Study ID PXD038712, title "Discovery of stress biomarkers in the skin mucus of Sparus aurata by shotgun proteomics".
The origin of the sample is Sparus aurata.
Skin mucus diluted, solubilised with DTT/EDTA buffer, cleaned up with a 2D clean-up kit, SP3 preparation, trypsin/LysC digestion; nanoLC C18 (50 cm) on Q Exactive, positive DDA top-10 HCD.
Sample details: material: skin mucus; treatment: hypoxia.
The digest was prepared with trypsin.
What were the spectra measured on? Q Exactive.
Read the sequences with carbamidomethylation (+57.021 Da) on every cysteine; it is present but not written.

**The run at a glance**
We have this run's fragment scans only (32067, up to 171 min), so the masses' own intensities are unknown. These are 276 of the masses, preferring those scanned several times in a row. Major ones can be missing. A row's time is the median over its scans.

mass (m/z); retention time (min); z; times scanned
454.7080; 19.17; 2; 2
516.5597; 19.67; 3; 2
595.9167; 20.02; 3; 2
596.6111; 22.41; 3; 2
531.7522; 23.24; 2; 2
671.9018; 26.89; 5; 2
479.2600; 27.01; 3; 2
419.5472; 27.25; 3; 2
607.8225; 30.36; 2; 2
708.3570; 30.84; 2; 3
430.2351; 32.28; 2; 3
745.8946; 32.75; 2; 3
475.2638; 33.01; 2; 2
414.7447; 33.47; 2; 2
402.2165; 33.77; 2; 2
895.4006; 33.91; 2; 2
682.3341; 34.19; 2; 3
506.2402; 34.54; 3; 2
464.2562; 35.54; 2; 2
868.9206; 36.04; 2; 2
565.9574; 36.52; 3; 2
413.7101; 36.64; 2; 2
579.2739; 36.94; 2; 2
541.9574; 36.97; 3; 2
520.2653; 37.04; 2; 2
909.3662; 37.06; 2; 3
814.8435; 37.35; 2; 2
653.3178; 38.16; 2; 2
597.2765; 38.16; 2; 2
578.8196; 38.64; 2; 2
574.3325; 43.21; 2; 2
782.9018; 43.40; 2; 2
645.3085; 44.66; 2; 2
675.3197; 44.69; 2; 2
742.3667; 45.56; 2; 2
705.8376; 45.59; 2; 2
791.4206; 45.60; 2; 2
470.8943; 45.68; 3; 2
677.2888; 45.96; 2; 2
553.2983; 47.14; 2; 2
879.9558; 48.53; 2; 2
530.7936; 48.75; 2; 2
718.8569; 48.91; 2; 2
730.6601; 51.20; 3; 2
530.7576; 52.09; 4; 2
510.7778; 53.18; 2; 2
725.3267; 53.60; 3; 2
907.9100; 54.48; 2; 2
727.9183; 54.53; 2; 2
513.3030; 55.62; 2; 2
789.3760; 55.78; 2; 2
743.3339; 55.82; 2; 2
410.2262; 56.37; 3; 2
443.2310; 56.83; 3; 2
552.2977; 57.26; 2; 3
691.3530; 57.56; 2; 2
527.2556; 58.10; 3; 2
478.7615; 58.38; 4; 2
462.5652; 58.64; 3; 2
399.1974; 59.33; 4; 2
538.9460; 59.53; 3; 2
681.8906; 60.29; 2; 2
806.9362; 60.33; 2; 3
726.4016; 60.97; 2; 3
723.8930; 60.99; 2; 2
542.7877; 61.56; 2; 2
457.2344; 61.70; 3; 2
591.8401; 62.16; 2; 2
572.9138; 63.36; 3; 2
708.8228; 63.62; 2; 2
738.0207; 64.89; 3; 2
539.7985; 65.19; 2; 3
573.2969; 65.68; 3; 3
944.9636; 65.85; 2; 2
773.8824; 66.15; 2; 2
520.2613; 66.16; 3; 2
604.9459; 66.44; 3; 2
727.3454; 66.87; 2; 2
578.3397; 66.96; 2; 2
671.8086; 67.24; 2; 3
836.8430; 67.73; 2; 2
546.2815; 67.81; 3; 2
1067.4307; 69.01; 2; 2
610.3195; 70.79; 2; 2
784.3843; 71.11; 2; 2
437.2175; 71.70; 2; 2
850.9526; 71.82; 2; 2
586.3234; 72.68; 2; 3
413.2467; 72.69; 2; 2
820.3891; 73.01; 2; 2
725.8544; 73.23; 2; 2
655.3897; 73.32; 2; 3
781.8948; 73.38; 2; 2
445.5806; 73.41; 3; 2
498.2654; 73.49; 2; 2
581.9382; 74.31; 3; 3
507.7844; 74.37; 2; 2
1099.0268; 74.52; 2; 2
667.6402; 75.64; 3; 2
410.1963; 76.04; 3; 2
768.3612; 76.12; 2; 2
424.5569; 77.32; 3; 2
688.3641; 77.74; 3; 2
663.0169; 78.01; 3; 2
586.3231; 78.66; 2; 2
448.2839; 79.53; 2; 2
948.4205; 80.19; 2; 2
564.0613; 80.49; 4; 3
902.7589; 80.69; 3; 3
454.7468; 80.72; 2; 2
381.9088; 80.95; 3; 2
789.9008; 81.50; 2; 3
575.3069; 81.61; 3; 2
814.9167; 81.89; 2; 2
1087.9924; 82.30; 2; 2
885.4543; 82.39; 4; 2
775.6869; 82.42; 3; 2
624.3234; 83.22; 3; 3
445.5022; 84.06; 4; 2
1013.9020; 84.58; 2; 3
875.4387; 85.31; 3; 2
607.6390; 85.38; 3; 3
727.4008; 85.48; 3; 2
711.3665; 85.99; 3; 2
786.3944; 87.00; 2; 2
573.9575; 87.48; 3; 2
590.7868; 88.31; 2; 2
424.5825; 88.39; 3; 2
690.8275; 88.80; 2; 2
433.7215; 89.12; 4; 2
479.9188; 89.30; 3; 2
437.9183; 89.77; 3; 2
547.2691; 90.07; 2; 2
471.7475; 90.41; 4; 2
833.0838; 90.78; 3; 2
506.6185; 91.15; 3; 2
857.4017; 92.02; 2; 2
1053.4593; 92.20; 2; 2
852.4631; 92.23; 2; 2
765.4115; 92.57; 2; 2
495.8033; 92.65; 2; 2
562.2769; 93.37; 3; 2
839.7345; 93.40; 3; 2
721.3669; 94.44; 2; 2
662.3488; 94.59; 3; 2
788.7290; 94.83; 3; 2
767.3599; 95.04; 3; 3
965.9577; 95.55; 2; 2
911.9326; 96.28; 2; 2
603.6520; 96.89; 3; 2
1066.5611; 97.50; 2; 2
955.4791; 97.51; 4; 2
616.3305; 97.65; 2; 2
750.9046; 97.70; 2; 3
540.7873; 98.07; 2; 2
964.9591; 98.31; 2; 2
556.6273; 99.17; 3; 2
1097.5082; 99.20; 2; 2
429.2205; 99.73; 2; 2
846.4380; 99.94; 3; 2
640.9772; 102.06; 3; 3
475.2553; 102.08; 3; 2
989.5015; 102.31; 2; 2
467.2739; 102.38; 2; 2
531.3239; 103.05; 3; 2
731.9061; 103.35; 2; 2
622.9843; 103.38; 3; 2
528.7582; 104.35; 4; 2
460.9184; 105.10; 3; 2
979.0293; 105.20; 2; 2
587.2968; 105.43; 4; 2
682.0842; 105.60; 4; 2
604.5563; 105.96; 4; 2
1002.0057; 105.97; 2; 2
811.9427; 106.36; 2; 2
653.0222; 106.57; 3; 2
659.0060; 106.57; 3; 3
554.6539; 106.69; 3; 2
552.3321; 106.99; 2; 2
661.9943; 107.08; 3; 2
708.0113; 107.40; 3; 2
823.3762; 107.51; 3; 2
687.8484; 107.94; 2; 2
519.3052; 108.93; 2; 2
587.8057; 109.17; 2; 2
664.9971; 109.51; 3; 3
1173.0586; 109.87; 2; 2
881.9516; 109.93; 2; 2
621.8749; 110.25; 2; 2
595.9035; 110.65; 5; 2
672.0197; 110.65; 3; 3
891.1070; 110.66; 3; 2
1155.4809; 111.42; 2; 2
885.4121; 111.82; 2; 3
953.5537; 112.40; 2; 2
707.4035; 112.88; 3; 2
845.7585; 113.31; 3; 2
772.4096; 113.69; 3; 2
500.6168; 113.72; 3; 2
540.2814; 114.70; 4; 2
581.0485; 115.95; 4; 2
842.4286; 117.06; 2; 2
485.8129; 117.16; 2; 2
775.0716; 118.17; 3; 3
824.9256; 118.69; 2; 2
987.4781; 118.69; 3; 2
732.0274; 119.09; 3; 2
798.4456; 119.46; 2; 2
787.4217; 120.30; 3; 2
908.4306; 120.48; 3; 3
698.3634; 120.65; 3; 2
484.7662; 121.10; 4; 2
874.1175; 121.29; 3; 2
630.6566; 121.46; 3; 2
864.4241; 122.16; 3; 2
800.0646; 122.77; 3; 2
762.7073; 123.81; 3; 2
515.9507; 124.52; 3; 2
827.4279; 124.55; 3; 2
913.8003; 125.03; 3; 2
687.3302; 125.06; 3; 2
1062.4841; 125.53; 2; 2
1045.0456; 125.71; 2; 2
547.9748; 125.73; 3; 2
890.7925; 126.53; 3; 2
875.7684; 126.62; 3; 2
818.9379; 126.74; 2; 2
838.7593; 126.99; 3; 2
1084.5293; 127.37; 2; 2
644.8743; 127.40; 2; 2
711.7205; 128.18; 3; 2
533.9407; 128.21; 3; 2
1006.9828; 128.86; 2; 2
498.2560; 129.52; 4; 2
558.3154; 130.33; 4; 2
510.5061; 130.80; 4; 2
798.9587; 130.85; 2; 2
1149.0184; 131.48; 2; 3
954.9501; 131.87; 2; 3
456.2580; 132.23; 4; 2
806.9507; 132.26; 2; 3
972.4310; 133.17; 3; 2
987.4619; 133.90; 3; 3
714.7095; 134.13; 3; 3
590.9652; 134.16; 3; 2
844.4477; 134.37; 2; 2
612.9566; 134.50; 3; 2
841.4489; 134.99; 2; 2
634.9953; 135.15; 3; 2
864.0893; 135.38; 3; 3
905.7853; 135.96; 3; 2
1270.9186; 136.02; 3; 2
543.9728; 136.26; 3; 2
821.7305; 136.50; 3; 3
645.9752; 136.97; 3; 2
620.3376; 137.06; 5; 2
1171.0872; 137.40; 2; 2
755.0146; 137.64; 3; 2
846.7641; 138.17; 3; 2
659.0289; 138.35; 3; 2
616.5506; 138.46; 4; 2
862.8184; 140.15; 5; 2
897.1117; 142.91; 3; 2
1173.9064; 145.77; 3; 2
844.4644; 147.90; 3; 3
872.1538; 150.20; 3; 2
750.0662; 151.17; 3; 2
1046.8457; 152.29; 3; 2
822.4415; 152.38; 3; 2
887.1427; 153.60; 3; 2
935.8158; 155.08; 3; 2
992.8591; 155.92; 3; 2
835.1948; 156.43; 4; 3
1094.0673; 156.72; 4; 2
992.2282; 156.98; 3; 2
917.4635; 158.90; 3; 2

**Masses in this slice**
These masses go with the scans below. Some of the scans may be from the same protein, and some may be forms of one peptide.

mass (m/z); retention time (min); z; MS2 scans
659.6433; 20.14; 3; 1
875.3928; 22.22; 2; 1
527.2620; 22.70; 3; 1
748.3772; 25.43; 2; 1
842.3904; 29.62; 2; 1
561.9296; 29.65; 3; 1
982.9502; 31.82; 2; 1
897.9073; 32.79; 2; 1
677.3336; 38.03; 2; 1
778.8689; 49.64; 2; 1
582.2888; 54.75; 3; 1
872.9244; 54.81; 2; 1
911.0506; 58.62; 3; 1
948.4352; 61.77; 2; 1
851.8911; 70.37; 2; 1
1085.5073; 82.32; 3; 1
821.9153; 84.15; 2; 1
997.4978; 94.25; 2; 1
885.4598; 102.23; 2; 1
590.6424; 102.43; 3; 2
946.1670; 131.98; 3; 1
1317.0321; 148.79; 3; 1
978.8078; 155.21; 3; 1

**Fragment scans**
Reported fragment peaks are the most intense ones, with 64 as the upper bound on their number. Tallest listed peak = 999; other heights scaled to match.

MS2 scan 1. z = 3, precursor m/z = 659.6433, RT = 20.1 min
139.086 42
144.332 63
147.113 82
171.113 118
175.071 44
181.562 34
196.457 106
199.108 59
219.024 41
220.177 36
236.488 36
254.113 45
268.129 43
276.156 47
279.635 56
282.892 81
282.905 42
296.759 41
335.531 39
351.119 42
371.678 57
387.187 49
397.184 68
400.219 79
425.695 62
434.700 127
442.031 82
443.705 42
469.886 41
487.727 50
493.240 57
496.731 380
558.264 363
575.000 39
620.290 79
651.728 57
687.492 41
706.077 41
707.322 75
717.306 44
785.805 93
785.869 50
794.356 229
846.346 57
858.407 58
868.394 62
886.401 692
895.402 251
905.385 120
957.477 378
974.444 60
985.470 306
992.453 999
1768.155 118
Fragment matches: 147.113 (y1), 171.113 (PT-CO internal), 175.071 (SS internal), 199.108 (PT internal), 276.156 (y2), 279.635 (b5++), 371.678 (b7++), 387.187 (y3-H2O), 434.700 (b9-H2O++), 443.705 (b9++), 487.727 (y9-H2O++), 493.240 (b10++), 496.731 (y9++), 558.264 (b5), 620.290 (y5), 707.322 (y6), 794.356 (y7), 858.407 (a9), 868.394 (b9-H2O), 886.401 (b9), 895.402 (y8), 957.477 (a10), 974.444 (y9-H2O), 985.470 (b10), 992.453 (y9)
Assignment: ARDSQPSSGVPTSSSQEEK 99%
Protein: Proline rich coiled-coil 2C (PRRC2C, A0A671UYW5)

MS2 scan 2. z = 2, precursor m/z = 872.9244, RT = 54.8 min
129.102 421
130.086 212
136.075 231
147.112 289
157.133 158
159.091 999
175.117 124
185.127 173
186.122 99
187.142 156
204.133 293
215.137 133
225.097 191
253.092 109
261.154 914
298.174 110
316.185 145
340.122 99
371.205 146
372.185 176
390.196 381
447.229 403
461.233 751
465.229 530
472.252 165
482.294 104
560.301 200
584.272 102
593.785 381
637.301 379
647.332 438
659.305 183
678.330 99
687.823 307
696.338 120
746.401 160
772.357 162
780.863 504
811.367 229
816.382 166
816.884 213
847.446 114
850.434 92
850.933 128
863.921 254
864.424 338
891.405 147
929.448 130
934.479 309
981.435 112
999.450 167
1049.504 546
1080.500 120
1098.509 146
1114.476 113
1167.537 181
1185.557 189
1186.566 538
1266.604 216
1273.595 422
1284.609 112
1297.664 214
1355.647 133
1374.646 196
Fragment matches: 129.102 (y1-H2O), 130.086 (y1-NH3), 147.112 (y1), 157.133 (a2), 159.091 (immonium W), 185.127 (b2), 186.122 (y2-H2O), 204.133 (y2), 225.097 (SH internal), 253.092 (HD internal), 261.154 (y3), 340.122 (SHD internal), 371.205 (b3), 372.185 (y4-H2O), 390.196 (y4), 461.233 (y5), 472.252 (b4), 560.301 (y6), 584.272 (b11-H2O++), 593.785 (y12++), 637.301 (y13++), 647.332 (y7), 678.330 (b13++), 687.823 (y14++), 696.338 (b6), 746.401 (y8), 772.357 (y15-NH3++), 780.863 (y15++), 811.367 (b7), 816.382 (y16++), 816.884 (y16++ M+1), 847.446 (y9), 863.921 (prec-H2O++), 864.424 (prec-H2O++ M+1), 934.479 (y10), 981.435 (b9-H2O), 999.450 (b9), 1049.504 (y11), 1080.500 (b10-H2O), 1098.509 (b10), 1167.537 (b11-H2O), 1186.566 (y12), 1266.604 (b12-H2O), 1273.595 (y13), 1284.609 (b12), 1355.647 (b13), 1374.646 (y14)
Assignment: LAWTSHDSTVSVAEGGK 90%
Protein: Actin-related protein 2/3 complex subunit (ARPC1B, A0A671U5M1)
Likely also present: TITIALSDGGRPDNTGR (2+), giving 175.117 (y1), 215.137 (b2), 316.185 (b3), 447.229 (y4), 659.305 (y6), 929.448 (y9), 1297.664 (b13)

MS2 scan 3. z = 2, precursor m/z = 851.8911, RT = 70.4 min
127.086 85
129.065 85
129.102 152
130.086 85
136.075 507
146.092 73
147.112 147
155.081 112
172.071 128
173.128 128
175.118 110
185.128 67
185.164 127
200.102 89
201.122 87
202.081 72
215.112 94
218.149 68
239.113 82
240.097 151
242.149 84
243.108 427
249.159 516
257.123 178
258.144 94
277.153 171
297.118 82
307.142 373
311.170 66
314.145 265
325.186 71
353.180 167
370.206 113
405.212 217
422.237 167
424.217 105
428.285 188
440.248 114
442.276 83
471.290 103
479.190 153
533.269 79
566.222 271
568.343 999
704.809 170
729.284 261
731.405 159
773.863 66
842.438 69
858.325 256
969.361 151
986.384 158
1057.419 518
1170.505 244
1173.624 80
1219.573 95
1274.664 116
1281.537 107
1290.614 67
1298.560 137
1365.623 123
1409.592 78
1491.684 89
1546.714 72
Fragment matches: 129.102 (y1-H2O), 130.086 (y1-NH3), 136.075 (immonium Y), 147.112 (y1), 185.128 (LA internal), 200.102 (AQ internal), 242.149 (IQ internal), 249.159 (a2), 257.123 (QQ internal), 277.153 (b2), 307.142 (y2), 370.206 (IQQ internal), 405.212 (b3), 479.190 (y4), 533.269 (b4), 566.222 (y5), 704.809 (y12-H2O++), 729.284 (y6), 858.325 (y7), 969.361 (y8-NH3), 986.384 (y8), 1057.419 (y9), 1170.505 (y10), 1281.537 (y11-NH3), 1298.560 (y11), 1409.592 (y12-NH3)
Assignment: YIQQLAQEYSGDCK 99%
Protein: Ubiquitin protein ligase E3 component n-recognin 4 (UBR4, A0A671TLH6)
Likely also present: NGAALTNSIQYPPVQK (2+), giving 172.071 (b2), 243.108 (b3), 314.145 (b4), 471.290 (y4), 568.343 (y5), 731.405 (y6), 842.438 (b9), 1173.624 (y10), 1274.664 (y11)

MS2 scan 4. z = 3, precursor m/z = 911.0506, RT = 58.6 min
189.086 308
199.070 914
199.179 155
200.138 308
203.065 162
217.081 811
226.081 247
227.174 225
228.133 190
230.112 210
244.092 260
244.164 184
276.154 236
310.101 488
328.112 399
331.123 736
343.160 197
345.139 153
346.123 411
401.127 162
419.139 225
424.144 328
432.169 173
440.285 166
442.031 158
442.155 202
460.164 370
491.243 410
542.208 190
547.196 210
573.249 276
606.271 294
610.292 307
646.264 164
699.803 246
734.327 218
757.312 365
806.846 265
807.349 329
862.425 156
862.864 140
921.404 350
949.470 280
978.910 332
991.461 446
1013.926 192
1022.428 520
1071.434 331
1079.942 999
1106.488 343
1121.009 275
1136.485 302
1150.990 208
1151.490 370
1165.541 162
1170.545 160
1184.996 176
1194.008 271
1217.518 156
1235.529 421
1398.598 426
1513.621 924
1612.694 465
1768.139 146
Fragment matches: 189.086 (a2), 199.070 (b2-H2O), 200.138 (NL-CO internal), 203.065 (DS internal), 217.081 (b2), 226.081 (EN-H2O internal), 228.133 (NL internal), 230.112 (TQ internal), 244.092 (EN internal), 276.154 (y2), 328.112 (b3-H2O), 331.123 (SEN internal), 343.160 (NLD internal), 345.139 (DTQ internal), 346.123 (b3), 419.139 (DSDT internal), 432.169 (a4), 442.155 (b4-H2O), 460.164 (b4), 491.243 (y4), 573.249 (b5), 606.271 (y5), 699.803 (y11++), 734.327 (y6), 757.312 (y12++), 806.846 (y13++), 807.349 (y13++ M+1), 862.425 (y7), 921.404 (y15++), 978.910 (y16++), 991.461 (y8), 1013.926 (y17-NH3++), 1022.428 (y17++), 1071.434 (y18-NH3++), 1079.942 (y18++), 1106.488 (y9), 1136.485 (y19++), 1184.996 (y20-NH3++), 1217.518 (y10-H2O), 1235.529 (y10), 1398.598 (y11), 1513.621 (y12), 1612.694 (y13)
Assignment: [+42.0106]-SSENLDSDTQVDYEDEKQDSQEK 99%
Protein: Alpha-endosulfine (ENSA, A0A671VI37)

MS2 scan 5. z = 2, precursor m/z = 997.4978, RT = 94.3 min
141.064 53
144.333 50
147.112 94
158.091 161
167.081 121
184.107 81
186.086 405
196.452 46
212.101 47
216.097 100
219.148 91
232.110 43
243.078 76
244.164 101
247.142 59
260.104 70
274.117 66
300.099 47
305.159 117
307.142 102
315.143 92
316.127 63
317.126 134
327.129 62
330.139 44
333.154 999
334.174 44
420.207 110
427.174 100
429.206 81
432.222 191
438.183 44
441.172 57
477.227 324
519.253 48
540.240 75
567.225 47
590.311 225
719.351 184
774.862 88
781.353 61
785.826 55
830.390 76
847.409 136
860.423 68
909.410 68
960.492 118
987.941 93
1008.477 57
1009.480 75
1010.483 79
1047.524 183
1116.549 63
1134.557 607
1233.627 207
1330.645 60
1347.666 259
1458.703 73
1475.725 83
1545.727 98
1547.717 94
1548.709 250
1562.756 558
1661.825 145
Fragment matches: 147.112 (y1), 158.091 (a2), 186.086 (b2), 216.097 (SQ internal), 219.148 (FV-CO internal), 247.142 (FV internal), 305.159 (a3), 315.143 (b3-H2O), 316.127 (b3-NH3), 330.139 (SQN internal), 333.154 (b3), 334.174 (FVS internal), 420.207 (y4), 429.206 (VSQN internal), 432.222 (b4), 477.227 (y5), 519.253 (b5), 590.311 (y6), 719.351 (y7), 830.390 (y8-NH3), 847.409 (y8), 860.423 (b8), 960.492 (y9), 1047.524 (y10), 1116.549 (y11-H2O), 1134.557 (y11), 1233.627 (y12), 1330.645 (y13-NH3), 1347.666 (y13), 1458.703 (y14-NH3), 1475.725 (y14), 1545.727 (y15-NH3), 1562.756 (y15), 1661.825 (y16)
Assignment: NAFVSQNVSSLQELGGSEK 99%
Protein: Ubiquitin protein ligase E3 component n-recognin 4 (UBR4, A0A671TLH6)

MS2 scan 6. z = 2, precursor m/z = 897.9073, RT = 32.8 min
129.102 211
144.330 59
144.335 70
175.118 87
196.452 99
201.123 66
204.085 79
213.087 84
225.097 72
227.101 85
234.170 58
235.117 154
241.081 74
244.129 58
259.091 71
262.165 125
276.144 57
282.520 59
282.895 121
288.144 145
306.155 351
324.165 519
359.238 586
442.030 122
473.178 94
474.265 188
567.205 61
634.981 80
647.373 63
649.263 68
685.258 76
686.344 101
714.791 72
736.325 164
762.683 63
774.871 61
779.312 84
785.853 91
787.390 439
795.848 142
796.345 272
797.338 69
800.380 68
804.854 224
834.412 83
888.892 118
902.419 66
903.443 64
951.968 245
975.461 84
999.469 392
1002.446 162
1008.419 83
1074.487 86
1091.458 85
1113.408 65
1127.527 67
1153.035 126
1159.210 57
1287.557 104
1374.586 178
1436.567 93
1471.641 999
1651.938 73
Fragment matches: 213.087 (PD internal), 225.097 (SH internal), 235.117 (HP internal), 306.155 (b3-H2O), 324.165 (b3), 359.238 (y3), 473.178 (PSCQ internal), 474.265 (y4), 685.258 (PSCQPD internal), 686.344 (y6), 736.325 (y13++), 779.312 (b7-NH3), 787.390 (y7), 795.848 (y14-H2O++), 796.345 (y14-H2O++ M+1), 804.854 (y14++), 888.892 (prec-H2O++), 902.419 (y8), 999.469 (y9), 1008.419 (b9), 1091.458 (b10-H2O), 1127.527 (y10), 1287.557 (y11), 1374.586 (y12), 1436.567 (b13), 1471.641 (y13)
Assignment: VSHPSCQPDTPDDLRA 99%
Protein: Maleylacetoacetate isomerase (GSTZ1, A0A671U9Y0)

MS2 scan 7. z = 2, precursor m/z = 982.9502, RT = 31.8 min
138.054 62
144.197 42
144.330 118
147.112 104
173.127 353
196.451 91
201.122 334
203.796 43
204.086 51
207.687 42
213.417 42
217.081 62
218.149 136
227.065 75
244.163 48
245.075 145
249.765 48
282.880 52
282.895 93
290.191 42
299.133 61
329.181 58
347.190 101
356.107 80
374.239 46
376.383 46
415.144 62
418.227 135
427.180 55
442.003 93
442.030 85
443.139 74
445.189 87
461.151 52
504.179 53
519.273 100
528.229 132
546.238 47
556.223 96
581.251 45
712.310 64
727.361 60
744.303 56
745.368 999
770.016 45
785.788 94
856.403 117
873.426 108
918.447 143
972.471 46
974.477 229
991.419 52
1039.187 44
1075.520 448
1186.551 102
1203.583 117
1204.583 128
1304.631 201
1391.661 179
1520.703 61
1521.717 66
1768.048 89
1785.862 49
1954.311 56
Fragment matches: 147.112 (y1), 173.127 (a2), 201.122 (b2), 217.081 (ES internal), 218.149 (y2), 227.065 (ED-H2O internal), 245.075 (ED internal), 329.181 (y3-H2O), 347.190 (y3), 418.227 (y4), 427.180 (b4-H2O), 445.189 (b4), 461.151 (EDES internal), 519.273 (y5), 528.229 (PETAE internal), 556.223 (b5-H2O), 727.361 (y7-H2O), 744.303 (b7-H2O), 745.368 (y7), 856.403 (y8-NH3), 873.426 (y8), 974.477 (y9), 991.419 (b9), 1075.520 (y10), 1186.551 (y11-NH3), 1203.583 (y11), 1204.583 (y11 M+1), 1304.631 (y12), 1391.661 (y13), 1520.703 (y14), 1521.717 (y14 M+1)
Assignment: SIEDESTQTTQPETAEAK 99%
Protein: Optineurin (OPTN, A0A671XLP5)

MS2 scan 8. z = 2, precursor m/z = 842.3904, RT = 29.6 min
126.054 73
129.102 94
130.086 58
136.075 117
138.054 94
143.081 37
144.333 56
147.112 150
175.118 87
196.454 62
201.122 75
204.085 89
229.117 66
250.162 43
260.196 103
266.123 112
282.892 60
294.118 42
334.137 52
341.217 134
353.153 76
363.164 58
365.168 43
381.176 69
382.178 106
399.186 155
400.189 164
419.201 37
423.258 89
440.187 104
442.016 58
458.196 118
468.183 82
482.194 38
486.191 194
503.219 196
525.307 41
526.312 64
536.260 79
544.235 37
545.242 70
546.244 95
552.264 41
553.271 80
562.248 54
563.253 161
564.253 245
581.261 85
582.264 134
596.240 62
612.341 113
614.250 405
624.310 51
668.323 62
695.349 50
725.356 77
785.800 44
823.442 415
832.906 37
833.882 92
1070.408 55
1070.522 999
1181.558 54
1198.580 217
Fragment matches: 136.075 (immonium Y), 175.118 (y1), 353.153 (SHQ internal), 440.187 (SSHQ internal), 458.196 (a5), 468.183 (b5-H2O), 486.191 (b5), 553.271 (y4), 596.240 (b6-H2O), 614.250 (b6), 624.310 (y5), 668.323 (y11++), 725.356 (y6), 1070.522 (y9), 1181.558 (y10-NH3), 1198.580 (y10)
Assignment: SSSSHQPTFTASQYR 99%
Protein: Ubiquitin protein ligase E3 component n-recognin 4 (UBR4, A0A671TLH6)

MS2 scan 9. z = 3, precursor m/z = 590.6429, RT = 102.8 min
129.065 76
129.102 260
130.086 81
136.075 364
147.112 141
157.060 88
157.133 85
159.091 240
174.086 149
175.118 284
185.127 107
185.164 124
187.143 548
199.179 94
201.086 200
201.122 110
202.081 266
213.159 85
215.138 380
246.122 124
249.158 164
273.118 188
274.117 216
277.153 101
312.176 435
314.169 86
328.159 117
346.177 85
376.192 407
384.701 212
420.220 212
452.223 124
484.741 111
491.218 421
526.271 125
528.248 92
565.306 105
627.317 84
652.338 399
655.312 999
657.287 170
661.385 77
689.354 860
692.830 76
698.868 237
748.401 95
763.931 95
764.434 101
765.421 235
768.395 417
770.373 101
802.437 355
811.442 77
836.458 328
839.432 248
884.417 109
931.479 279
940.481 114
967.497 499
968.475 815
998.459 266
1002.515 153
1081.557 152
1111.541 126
Fragment matches: 157.133 (IA-CO internal), 174.086 (NS-CO internal), 175.118 (y1), 185.127 (IA internal), 185.164 (LV-CO internal), 201.086 (AE internal), 202.081 (NS internal), 213.159 (LV internal), 314.169 (AEI internal), 328.159 (b6++), 376.192 (y3), 384.701 (b7++), 420.220 (b8++), 484.741 (b9++), 491.218 (y4), 526.271 (b5), 627.317 (a6), 655.312 (b6), 689.354 (y6), 768.395 (b7), 802.437 (y7), 811.442 (a8), 839.432 (b8), 931.479 (y8), 940.481 (a9), 968.475 (b9), 1002.515 (y9), 1081.557 (b10)
Assignment: NRSPAEIAELVVDNSR 99%
Protein: Acidic leucine-rich nuclear phosphoprotein 32 family member (ANP32E, A0A671UMS9)

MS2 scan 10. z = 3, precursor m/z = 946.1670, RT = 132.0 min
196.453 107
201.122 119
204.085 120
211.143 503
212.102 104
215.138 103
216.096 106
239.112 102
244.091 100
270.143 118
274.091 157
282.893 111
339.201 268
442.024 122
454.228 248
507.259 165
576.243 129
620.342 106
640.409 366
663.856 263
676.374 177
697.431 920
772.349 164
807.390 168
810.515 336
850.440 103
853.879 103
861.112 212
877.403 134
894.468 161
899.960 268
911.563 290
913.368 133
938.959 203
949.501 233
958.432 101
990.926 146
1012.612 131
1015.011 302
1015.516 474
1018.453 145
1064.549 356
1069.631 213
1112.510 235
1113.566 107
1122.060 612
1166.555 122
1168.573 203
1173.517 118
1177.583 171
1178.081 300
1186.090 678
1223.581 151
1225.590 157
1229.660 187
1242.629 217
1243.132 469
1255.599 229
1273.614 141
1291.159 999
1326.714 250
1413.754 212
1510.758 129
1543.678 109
Fragment matches: 211.143 (PL internal), 215.138 (TI internal), 216.096 (QD-CO internal), 244.091 (QD internal), 339.201 (PLQ internal), 454.228 (PLQD internal), 640.409 (y6), 663.856 (y13++), 697.431 (y7), 810.515 (y8), 861.112 (y24+++), 899.960 (y17++), 911.563 (y9), 949.501 (y18++), 1012.612 (y10), 1015.011 (y19++), 1015.516 (y19++ M+1), 1064.549 (y20++), 1069.631 (y11), 1122.060 (y21++), 1177.583 (y22-NH3++), 1178.081 (y22-NH3++ M+1), 1186.090 (y22++), 1229.660 (y12), 1242.629 (y23++), 1243.132 (y23++ M+1), 1291.159 (y24++), 1326.714 (y13), 1413.754 (y14), 1510.758 (b14)
Assignment: VGVPLQDVMVRNDSPCGTTIGPILAAR 99%
Protein: Aspartyl aminopeptidase (DNPEP, A0A671YVA6)

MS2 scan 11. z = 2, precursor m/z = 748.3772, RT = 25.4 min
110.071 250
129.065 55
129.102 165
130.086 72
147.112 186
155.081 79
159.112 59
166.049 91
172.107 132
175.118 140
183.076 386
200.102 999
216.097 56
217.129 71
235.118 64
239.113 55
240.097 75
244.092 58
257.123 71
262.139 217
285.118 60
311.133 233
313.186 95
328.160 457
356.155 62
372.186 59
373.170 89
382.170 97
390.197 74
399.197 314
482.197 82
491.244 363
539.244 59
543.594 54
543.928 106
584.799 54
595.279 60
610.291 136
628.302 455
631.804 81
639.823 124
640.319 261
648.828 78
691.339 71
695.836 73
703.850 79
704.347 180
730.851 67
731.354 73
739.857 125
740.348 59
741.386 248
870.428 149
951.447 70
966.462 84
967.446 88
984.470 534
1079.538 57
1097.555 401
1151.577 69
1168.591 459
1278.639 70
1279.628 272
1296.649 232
Fragment matches: 110.071 (immonium H), 129.102 (y1-H2O), 130.086 (y1-NH3), 147.112 (y1), 172.107 (a2), 183.076 (b2-NH3), 200.102 (b2), 216.097 (NE-CO internal), 239.113 (HT internal), 244.092 (NE internal), 257.123 (QQ internal), 262.139 (y2), 311.133 (b3-NH3), 313.186 (QAL internal), 328.160 (b3), 372.186 (y3-H2O), 373.170 (y3-NH3), 382.170 (b4-NH3), 390.197 (y3), 399.197 (b4), 482.197 (HTQD internal), 491.244 (y4), 584.799 (y10++), 610.291 (y5-H2O), 628.302 (y5), 639.823 (y11-H2O++), 640.319 (y11-NH3++), 648.828 (y11++), 703.850 (y12-H2O++), 704.347 (y12-NH3++), 739.857 (prec-NH3++), 741.386 (y6), 870.428 (y7), 966.462 (y8-H2O), 967.446 (y8-NH3), 984.470 (y8), 1079.538 (y9-H2O), 1097.555 (y9), 1168.591 (y10), 1278.639 (y11-H2O), 1279.628 (y11-NH3), 1296.649 (y11)
Assignment: AQQALNELHTQDK 99%
Protein: Ubiquitin protein ligase E3 component n-recognin 4 (UBR4, A0A671TLH6)

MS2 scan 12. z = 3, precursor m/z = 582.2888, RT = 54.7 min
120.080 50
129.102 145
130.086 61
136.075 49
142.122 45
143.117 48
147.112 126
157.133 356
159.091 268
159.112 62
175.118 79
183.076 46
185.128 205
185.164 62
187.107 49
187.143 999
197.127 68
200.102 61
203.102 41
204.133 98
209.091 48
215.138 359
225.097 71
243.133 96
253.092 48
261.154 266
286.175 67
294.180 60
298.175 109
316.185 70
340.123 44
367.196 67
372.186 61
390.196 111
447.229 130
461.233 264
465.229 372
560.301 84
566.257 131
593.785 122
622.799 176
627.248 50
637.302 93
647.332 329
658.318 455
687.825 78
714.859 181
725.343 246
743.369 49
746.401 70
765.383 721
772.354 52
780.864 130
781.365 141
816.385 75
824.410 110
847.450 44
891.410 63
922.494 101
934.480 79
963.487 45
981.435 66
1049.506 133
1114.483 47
The same neutral mass as scan 2, at another charge and at about the same time. Recurring here: that scan's y9, y10, y11, y12++, y13++, y14++, y15++ and y16++.
Fragment matches: 129.102 (y1-H2O), 130.086 (y1-NH3), 147.112 (y1), 157.133 (a2), 159.091 (immonium W), 185.128 (b2), 187.107 (y2-NH3), 204.133 (y2), 261.154 (y3), 286.175 (VSV internal), 340.123 (SHD internal), 372.186 (y4-H2O), 390.196 (y4), 461.233 (y5), 560.301 (y6), 593.785 (y12++), 637.302 (y13++), 647.332 (y7), 687.825 (y14++), 746.401 (y8), 772.354 (y15-NH3++), 780.864 (y15++), 781.365 (y15++ M+1), 816.385 (y16++), 847.450 (y9), 934.480 (y10), 981.435 (b9-H2O), 1049.506 (y11)
Assignment: LAWTSHDSTVSVAEGGK 99%
Protein: Actin-related protein 2/3 complex subunit (ARPC1B, A0A671U5M1)

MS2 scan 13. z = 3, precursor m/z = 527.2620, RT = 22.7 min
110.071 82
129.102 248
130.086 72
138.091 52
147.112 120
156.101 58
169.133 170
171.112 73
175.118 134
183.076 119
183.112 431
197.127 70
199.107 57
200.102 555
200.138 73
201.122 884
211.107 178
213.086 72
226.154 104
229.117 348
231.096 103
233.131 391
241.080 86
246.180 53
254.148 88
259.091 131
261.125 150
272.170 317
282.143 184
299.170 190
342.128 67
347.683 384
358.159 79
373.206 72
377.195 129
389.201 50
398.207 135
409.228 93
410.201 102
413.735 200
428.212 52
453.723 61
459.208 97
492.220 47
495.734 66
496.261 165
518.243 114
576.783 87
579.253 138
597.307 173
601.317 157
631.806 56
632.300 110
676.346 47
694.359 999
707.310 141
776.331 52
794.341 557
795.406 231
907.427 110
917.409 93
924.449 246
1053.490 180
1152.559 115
Fragment matches: 110.071 (immonium H), 171.112 (VA internal), 175.118 (y1), 199.107 (TP internal), 200.102 (AQ internal), 201.122 (a2), 211.107 (b2-H2O), 213.086 (ET-H2O internal), 229.117 (b2), 231.096 (ET internal), 241.080 (EE-H2O internal), 259.091 (EE internal), 272.170 (y2), 282.143 (b3-H2O), 299.170 (VAQ internal), 347.683 (y6++), 358.159 (VEE internal), 389.201 (y7-H2O++), 398.207 (y7++), 409.228 (y3), 410.201 (b4-H2O), 428.212 (b4), 453.723 (y8-H2O++), 459.208 (VEET internal), 496.261 (y4), 518.243 (y9-H2O++), 576.783 (y10++), 597.307 (y5), 631.806 (y11-H2O++), 632.300 (y11-NH3++), 676.346 (y6-H2O), 694.359 (y6), 795.406 (y7), 907.427 (y8-NH3), 924.449 (y8), 1053.490 (y9), 1152.559 (y10)
Assignment: EVAQVEETPTSHPR 99%
Protein: Proline rich coiled-coil 2C (PRRC2C, A0A671UYW5)

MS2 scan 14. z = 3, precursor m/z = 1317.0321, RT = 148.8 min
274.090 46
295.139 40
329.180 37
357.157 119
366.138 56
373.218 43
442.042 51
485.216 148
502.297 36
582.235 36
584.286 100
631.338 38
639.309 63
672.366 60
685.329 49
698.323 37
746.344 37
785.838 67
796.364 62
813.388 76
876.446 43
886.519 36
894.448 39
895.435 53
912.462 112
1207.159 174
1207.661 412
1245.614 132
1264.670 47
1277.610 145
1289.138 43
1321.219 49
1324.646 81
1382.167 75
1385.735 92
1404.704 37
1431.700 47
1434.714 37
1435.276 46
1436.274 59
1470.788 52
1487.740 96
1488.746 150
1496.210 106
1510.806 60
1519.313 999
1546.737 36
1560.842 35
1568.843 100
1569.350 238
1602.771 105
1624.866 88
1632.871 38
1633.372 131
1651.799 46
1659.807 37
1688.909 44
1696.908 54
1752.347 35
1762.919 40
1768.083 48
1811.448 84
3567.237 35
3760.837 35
Fragment matches: 329.180 (b3), 357.157 (PMQ internal), 485.216 (PMQQ internal), 584.286 (PMQQV internal), 685.329 (b6), 796.364 (b7-NH3), 813.388 (b7), 894.448 (b8-H2O), 895.435 (b8-NH3), 912.462 (b8), 1207.159 (y22++), 1207.661 (y22++ M+1), 1264.670 (y23++), 1321.219 (y24++), 1385.735 (y25++), 1404.704 (b13-NH3), 1435.276 (y26++), 1470.788 (y27++), 1510.806 (y28-NH3++), 1519.313 (y28++), 1568.843 (y29++), 1569.350 (y29++ M+1), 1632.871 (y30++), 1633.372 (y30++ M+1), 1696.908 (y31++)
Assignment: TLNPMQQVPAVEIDGITLSQSLAVIQYINETRPGPR 90%
Protein: Maleylacetoacetate isomerase (GSTZ1, A0A671U9Y0)

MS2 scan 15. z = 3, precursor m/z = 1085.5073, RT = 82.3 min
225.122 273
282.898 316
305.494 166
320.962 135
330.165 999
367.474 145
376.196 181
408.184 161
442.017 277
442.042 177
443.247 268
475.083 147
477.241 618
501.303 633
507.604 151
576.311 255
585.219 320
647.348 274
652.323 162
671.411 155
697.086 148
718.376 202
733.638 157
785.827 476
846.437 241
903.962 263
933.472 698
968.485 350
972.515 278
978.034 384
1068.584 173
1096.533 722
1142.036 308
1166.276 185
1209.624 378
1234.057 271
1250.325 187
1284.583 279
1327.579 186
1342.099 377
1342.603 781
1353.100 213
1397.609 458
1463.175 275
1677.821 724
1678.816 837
Fragment matches: 330.165 (b3), 376.196 (y3), 443.247 (b4), 477.241 (y4), 576.311 (y5), 647.348 (y6), 718.376 (y7), 846.437 (y8), 933.472 (y9), 1096.533 (y10), 1209.624 (y11), 1234.057 (y22++), 1284.583 (y23++), 1342.099 (y24++), 1342.603 (y24++ M+1), 1397.609 (y25-NH3++), 1677.821 (y15), 1678.816 (y15 M+1)
Assignment: SLELQDTGECADEKPQNELYSQAAVTSNR selected as M+1 98%
Protein: Proline rich coiled-coil 2C (PRRC2C, A0A671UYW5)

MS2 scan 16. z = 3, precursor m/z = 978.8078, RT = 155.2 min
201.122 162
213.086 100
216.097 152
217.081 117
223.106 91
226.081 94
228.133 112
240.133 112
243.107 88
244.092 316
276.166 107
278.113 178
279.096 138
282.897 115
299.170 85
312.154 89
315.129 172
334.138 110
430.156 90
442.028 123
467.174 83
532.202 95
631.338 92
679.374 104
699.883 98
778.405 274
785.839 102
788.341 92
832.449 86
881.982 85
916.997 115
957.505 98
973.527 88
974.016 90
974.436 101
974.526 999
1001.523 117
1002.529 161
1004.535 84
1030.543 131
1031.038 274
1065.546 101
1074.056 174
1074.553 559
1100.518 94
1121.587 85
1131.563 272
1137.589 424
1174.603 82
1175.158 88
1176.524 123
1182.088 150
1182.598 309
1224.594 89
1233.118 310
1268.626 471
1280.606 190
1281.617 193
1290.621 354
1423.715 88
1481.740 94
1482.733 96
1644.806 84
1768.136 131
Fragment matches: 216.097 (a2), 226.081 (b2-H2O), 244.092 (b2), 315.129 (b3), 430.156 (b4), 631.338 (y5), 778.405 (y6), 788.341 (b8), 957.505 (y8-NH3), 974.436 (b10), 974.526 (y8), 1137.589 (y9), 1176.524 (b12), 1268.626 (y10), 1481.740 (y12), 1482.733 (y12 M+1), 1644.806 (y13)
Assignment: NEADTASVVSMALYNVMYPVFNQLEK selected as M+1 99%
Protein: Programmed cell death 10a (PDCD10, A0A671Y9F4)

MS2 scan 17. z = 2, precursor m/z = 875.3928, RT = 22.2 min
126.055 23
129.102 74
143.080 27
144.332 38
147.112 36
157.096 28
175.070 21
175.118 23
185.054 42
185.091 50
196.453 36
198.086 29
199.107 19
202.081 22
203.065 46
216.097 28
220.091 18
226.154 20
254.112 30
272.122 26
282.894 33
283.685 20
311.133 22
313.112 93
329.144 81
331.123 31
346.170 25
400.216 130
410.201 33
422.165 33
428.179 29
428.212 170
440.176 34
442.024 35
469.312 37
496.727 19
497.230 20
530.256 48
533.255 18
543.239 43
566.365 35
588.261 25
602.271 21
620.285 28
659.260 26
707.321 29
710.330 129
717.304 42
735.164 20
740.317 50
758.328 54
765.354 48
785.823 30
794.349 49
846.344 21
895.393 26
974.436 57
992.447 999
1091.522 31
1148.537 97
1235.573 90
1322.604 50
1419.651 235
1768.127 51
Compared with scan 1, this peptide measures about 227.14 Da lighter. The peaks in common include that scan's y1, y5, y6, y7, y8, y9 and y9++. Moved by the same mass: scan 1's b5 to 331.123 (b3 here), b9 to 659.260 (b7 here), b10 to 758.328 (b8 here).
Fragment matches: 129.102 (y1-H2O), 147.112 (y1), 157.096 (GV internal), 175.070 (a2), 185.054 (b2-H2O), 185.091 (PS internal), 198.086 (SQ-H2O internal), 199.107 (PT internal), 203.065 (b2), 216.097 (SQ internal), 254.112 (PSS-H2O internal), 272.122 (PSS internal), 313.112 (b3-H2O), 329.144 (PSSG internal), 331.123 (b3), 428.179 (b4), 428.212 (PSSGV internal), 496.727 (y9++), 497.230 (y9++ M+1), 533.255 (y4), 588.261 (PTSSSQ internal), 602.271 (y5-H2O), 620.285 (y5), 659.260 (b7), 707.321 (y6), 710.330 (y14++), 740.317 (b8-H2O), 758.328 (b8), 765.354 (y15-H2O++), 794.349 (y7), 895.393 (y8), 974.436 (y9-H2O), 992.447 (y9), 1091.522 (y10), 1148.537 (y11), 1235.573 (y12), 1322.604 (y13), 1419.651 (y14)
Assignment: DSQPSSGVPTSSSQEEK 99%
Protein: Proline rich coiled-coil 2C (PRRC2C, A0A671UYW5)

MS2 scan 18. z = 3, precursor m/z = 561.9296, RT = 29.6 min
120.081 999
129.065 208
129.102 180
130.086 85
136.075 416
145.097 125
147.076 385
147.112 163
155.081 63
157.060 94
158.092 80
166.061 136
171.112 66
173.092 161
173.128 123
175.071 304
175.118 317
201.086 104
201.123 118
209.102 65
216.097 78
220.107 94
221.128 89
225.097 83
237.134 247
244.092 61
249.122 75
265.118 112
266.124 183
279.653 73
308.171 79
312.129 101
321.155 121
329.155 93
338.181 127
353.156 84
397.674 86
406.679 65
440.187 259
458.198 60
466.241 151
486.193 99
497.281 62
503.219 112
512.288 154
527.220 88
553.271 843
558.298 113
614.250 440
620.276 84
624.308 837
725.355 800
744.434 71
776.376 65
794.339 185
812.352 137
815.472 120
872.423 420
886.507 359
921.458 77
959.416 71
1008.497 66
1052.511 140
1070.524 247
Same neutral mass as scan 8, in a different charge state and at about the same time. Recurring here: that scan's b5, b6, y1, y4, y5, y6 and y9.
Fragment matches: 120.081 (immonium F), 136.075 (immonium Y), 145.097 (TA-CO internal), 147.076 (a2), 155.081 (TA-H2O internal), 157.060 (b2-H2O), 158.092 (y1-NH3), 173.092 (TA internal), 175.071 (b2), 175.118 (y1), 216.097 (SQ internal), 221.128 (TF-CO internal), 225.097 (SH internal), 244.092 (b3-H2O), 249.122 (TF internal), 266.124 (HQ internal), 312.129 (SSH internal), 321.155 (y2-NH3), 338.181 (y2), 353.156 (SHQ internal), 397.674 (b8-H2O++), 406.679 (b8++), 440.187 (SSHQ internal), 458.198 (a5), 466.241 (y3), 486.193 (b5), 553.271 (y4), 614.250 (b6), 624.308 (y5), 725.355 (y6), 794.339 (b8-H2O), 812.352 (b8), 872.423 (y7), 959.416 (b9), 1052.511 (y9-H2O), 1070.524 (y9)
Assignment: SSSSHQPTFTASQYR 99%
Protein: Ubiquitin protein ligase E3 component n-recognin 4 (UBR4, A0A671TLH6)

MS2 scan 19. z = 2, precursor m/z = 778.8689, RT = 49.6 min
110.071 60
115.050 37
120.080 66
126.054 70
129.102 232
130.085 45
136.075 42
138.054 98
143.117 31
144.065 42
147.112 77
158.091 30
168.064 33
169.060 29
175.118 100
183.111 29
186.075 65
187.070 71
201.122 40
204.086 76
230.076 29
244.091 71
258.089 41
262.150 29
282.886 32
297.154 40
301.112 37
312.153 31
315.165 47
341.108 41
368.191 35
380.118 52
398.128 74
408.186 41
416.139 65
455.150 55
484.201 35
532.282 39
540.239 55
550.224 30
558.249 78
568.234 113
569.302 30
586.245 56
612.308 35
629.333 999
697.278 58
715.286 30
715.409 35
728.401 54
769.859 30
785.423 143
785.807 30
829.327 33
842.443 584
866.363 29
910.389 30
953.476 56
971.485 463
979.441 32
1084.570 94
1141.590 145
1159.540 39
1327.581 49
Fragment matches: 115.050 (b2), 158.091 (y1-NH3), 169.060 (GE-H2O internal), 175.118 (y1), 187.070 (GE internal), 230.076 (GDG internal), 244.091 (b3), 262.150 (y2), 301.112 (b4), 368.191 (PGGGV internal), 398.128 (b5-H2O), 416.139 (b5), 455.150 (b6-H2O), 532.282 (y6), 558.249 (a7), 568.234 (b7-H2O), 586.245 (b7), 612.308 (y7-NH3), 629.333 (y7), 697.278 (b8-H2O), 715.286 (b8), 728.401 (y8), 769.859 (prec-H2O++), 785.423 (y9), 829.327 (b10), 842.443 (y10), 910.389 (b11-H2O), 953.476 (y11-H2O), 971.485 (y11), 1084.570 (y12), 1141.590 (y13)
Assignment: GGEGDGLEGGVPGGGVSR 99%
Protein: Proline rich coiled-coil 2C (PRRC2C, A0A671UYW5)

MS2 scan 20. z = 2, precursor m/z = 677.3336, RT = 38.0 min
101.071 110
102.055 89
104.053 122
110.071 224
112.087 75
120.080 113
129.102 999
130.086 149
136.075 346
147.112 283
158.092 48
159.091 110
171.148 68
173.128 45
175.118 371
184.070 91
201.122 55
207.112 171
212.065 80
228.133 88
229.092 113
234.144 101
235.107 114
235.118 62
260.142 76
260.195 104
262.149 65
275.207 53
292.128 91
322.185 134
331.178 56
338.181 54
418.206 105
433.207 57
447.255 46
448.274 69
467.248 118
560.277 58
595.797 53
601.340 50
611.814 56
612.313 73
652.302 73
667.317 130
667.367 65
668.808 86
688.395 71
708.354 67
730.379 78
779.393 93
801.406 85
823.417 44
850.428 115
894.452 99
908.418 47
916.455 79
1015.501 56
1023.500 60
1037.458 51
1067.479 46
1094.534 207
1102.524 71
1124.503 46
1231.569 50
Fragment matches: 102.055 (immonium E), 104.053 (immonium M), 129.102 (y1-H2O), 130.086 (y1-NH3), 136.075 (immonium Y), 147.112 (y1), 260.142 (b2), 260.195 (y2), 331.178 (b3), 611.814 (y11++), 612.313 (y11++ M+1), 823.417 (y7), 894.452 (y8), 1023.500 (y9), 1094.534 (y10)
Assignment: MKAEAGDEYVLK 90%
Protein: Tubulin-specific chaperone A (TBCA, A0A671V0R4)
Likely also present: NNGGCAAMETLSK (2+), giving 229.092 (b2), 234.144 (y2), 448.274 (y4), 708.354 (y6), 779.393 (y7), 850.428 (y8), 1067.479 (y10), 1124.503 (y11)

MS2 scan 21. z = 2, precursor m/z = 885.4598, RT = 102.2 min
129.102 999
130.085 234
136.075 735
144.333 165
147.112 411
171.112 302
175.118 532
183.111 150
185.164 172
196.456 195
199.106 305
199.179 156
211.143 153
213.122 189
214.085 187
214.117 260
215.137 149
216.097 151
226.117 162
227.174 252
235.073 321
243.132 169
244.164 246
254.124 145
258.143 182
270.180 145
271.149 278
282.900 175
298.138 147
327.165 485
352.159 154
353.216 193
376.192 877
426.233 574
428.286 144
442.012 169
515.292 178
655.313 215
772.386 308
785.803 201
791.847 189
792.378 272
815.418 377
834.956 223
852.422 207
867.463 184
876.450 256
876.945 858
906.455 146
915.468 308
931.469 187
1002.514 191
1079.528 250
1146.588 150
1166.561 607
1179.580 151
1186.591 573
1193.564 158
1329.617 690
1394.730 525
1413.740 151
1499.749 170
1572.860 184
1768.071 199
Same neutral mass as scan 9, at another charge. Recurring here: that scan's b6, y1, y3, y8 and y9.
Fragment matches: 175.118 (y1), 254.124 (b2-NH3), 271.149 (b2), 298.138 (PAE internal), 376.192 (y3), 655.313 (b6), 876.450 (prec-H2O++), 876.945 (prec-NH3++), 931.469 (y8), 1002.514 (y9), 1394.730 (b13), 1499.749 (y14)
Assignment: NRSPAEIAELVVDNSR 90%
Protein: Acidic leucine-rich nuclear phosphoprotein 32 family member (ANP32E, A0A671UMS9)

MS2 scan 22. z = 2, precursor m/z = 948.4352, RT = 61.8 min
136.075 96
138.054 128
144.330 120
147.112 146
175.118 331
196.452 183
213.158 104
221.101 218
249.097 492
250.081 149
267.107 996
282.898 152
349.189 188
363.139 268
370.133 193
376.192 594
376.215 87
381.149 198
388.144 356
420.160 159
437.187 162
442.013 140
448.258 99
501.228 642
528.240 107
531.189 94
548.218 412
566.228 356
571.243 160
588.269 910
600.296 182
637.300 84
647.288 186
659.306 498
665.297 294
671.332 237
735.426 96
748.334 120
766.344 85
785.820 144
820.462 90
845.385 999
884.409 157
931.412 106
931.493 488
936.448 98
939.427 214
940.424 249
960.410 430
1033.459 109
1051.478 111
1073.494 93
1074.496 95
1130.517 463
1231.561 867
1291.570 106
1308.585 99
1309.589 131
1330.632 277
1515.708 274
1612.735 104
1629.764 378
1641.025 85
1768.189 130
Fragment matches: 175.118 (y1), 249.097 (b2-H2O), 267.107 (b2), 363.139 (b3-H2O), 376.192 (y3), 381.149 (b3), 420.160 (b4-H2O), 437.187 (HNGQ internal), 548.218 (b5-H2O), 566.228 (b5), 571.243 (y5-NH3), 588.269 (y5), 637.300 (a6), 647.288 (b6-H2O), 659.306 (y6), 665.297 (b6), 748.334 (b7-H2O), 766.344 (b7), 845.385 (y7), 936.448 (b9), 939.427 (prec-H2O++), 960.410 (y8), 1033.459 (b10-H2O), 1051.478 (b10), 1073.494 (y9), 1074.496 (y9 M+1), 1130.517 (y10), 1231.561 (y11), 1291.570 (b12-NH3), 1308.585 (b12), 1309.589 (b12 M+1), 1330.632 (y12), 1515.708 (y14), 1612.735 (y15-NH3), 1629.764 (y15)
Assignment: EHNGQVTGIDWAPDSNR 99%
Protein: Actin-related protein 2/3 complex subunit (ARPC1B, A0A671U5M1)

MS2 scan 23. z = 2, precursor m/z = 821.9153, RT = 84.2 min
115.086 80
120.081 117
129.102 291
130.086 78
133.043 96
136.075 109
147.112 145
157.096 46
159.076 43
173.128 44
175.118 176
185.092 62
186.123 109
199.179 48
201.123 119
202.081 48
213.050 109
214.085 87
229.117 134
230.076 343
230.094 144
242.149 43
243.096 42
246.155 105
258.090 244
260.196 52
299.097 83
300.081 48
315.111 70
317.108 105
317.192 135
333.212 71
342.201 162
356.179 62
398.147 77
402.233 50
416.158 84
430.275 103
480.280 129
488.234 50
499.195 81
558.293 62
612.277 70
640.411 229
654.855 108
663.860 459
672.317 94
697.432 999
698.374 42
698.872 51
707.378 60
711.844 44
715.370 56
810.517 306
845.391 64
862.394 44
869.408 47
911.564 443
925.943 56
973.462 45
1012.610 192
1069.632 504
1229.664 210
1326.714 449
Compared with scan 10, the neutral mass is about 1193.66 Da lighter. The peaks in common include scan 10's y7, y8, y9, y10, y11, y12, y13 and y13++.
Fragment matches: 133.043 (immonium C(cam)), 157.096 (SP-CO internal), 159.076 (GT internal), 175.118 (y1), 185.092 (SP internal), 202.081 (a2), 213.050 (b2-NH3), 230.076 (b2), 230.094 (PC-CO internal), 246.155 (y2), 258.090 (PC internal), 299.097 (b3-H2O), 300.081 (b3-NH3), 315.111 (PCG internal), 317.108 (b3), 317.192 (y3), 416.158 (PCGT internal), 430.275 (y4), 640.411 (y6), 654.855 (y13-H2O++), 663.860 (y13++), 697.432 (y7), 698.374 (y14-H2O++), 698.872 (y14-H2O++ M+1), 707.378 (y14++), 810.517 (y8), 911.564 (y9), 1012.610 (y10), 1069.632 (y11), 1229.664 (y12), 1326.714 (y13)
Assignment: NDSPCGTTIGPILAAR 99%
Protein: Aspartyl aminopeptidase (DNPEP, A0A671YVA6)

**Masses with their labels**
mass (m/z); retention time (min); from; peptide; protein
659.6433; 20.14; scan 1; ARDSQPSSGVPTSSSQEEK; PRRC2C
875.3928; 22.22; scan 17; DSQPSSGVPTSSSQEEK; PRRC2C
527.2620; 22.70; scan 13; EVAQVEETPTSHPR; PRRC2C
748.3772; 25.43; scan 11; AQQALNELHTQDK; UBR4
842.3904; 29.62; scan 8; SSSSHQPTFTASQYR; UBR4
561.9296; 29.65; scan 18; SSSSHQPTFTASQYR; UBR4
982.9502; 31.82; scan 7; SIEDESTQTTQPETAEAK; OPTN
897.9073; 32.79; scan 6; VSHPSCQPDTPDDLRA; GSTZ1
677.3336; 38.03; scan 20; MKAEAGDEYVLK; TBCA
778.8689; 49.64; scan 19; GGEGDGLEGGVPGGGVSR; PRRC2C
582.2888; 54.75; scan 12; LAWTSHDSTVSVAEGGK; ARPC1B
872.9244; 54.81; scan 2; LAWTSHDSTVSVAEGGK; ARPC1B
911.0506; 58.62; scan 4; [+42.0106]-SSENLDSDTQVDYEDEKQDSQEK; ENSA
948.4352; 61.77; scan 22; EHNGQVTGIDWAPDSNR; ARPC1B
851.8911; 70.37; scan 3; YIQQLAQEYSGDCK; UBR4
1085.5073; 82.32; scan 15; SLELQDTGECADEKPQNELYSQAAVTSNR selected as M+1; PRRC2C
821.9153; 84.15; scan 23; NDSPCGTTIGPILAAR; DNPEP
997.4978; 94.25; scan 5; NAFVSQNVSSLQELGGSEK; UBR4
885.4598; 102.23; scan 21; NRSPAEIAELVVDNSR; ANP32E
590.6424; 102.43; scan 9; NRSPAEIAELVVDNSR; ANP32E
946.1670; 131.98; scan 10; VGVPLQDVMVRNDSPCGTTIGPILAAR; DNPEP
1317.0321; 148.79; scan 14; TLNPMQQVPAVEIDGITLSQSLAVIQYINETRPGPR; GSTZ1
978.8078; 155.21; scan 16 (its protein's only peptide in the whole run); NEADTASVVSMALYNVMYPVFNQLEK selected as M+1; PDCD10 (rests on one peptide)

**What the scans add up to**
- Scans 1, 13, 15, 17 and 19: 5 peptides of Proline rich coiled-coil 2C (PRRC2C, A0A671UYW5). These scans cover residues 982-1010, 1121-1153 and 2076-2093 of its 2856 residues.
- Scans 2, 12 and 22: 2 peptides of Actin-related protein 2/3 complex subunit (ARPC1B, A0A671U5M1). These scans cover residues 50-66 and 226-242 of its 379 residues.
- Scans 3, 5, 8, 11 and 18: 4 peptides of Ubiquitin protein ligase E3 component n-recognin 4 (UBR4, A0A671TLH6). These scans cover residues 217-235, 1804-1816, 3738-3751 and 3788-3802 of its 5093 residues.
- Scans 6 and 14: 2 peptides of Maleylacetoacetate isomerase (GSTZ1, A0A671U9Y0). These scans cover residues 54-89 and 202-217 of its 217 residues.
- Scans 10 and 23: 2 peptides of Aspartyl aminopeptidase (DNPEP, A0A671YVA6). These scans cover residues 402-428 of its 479 residues.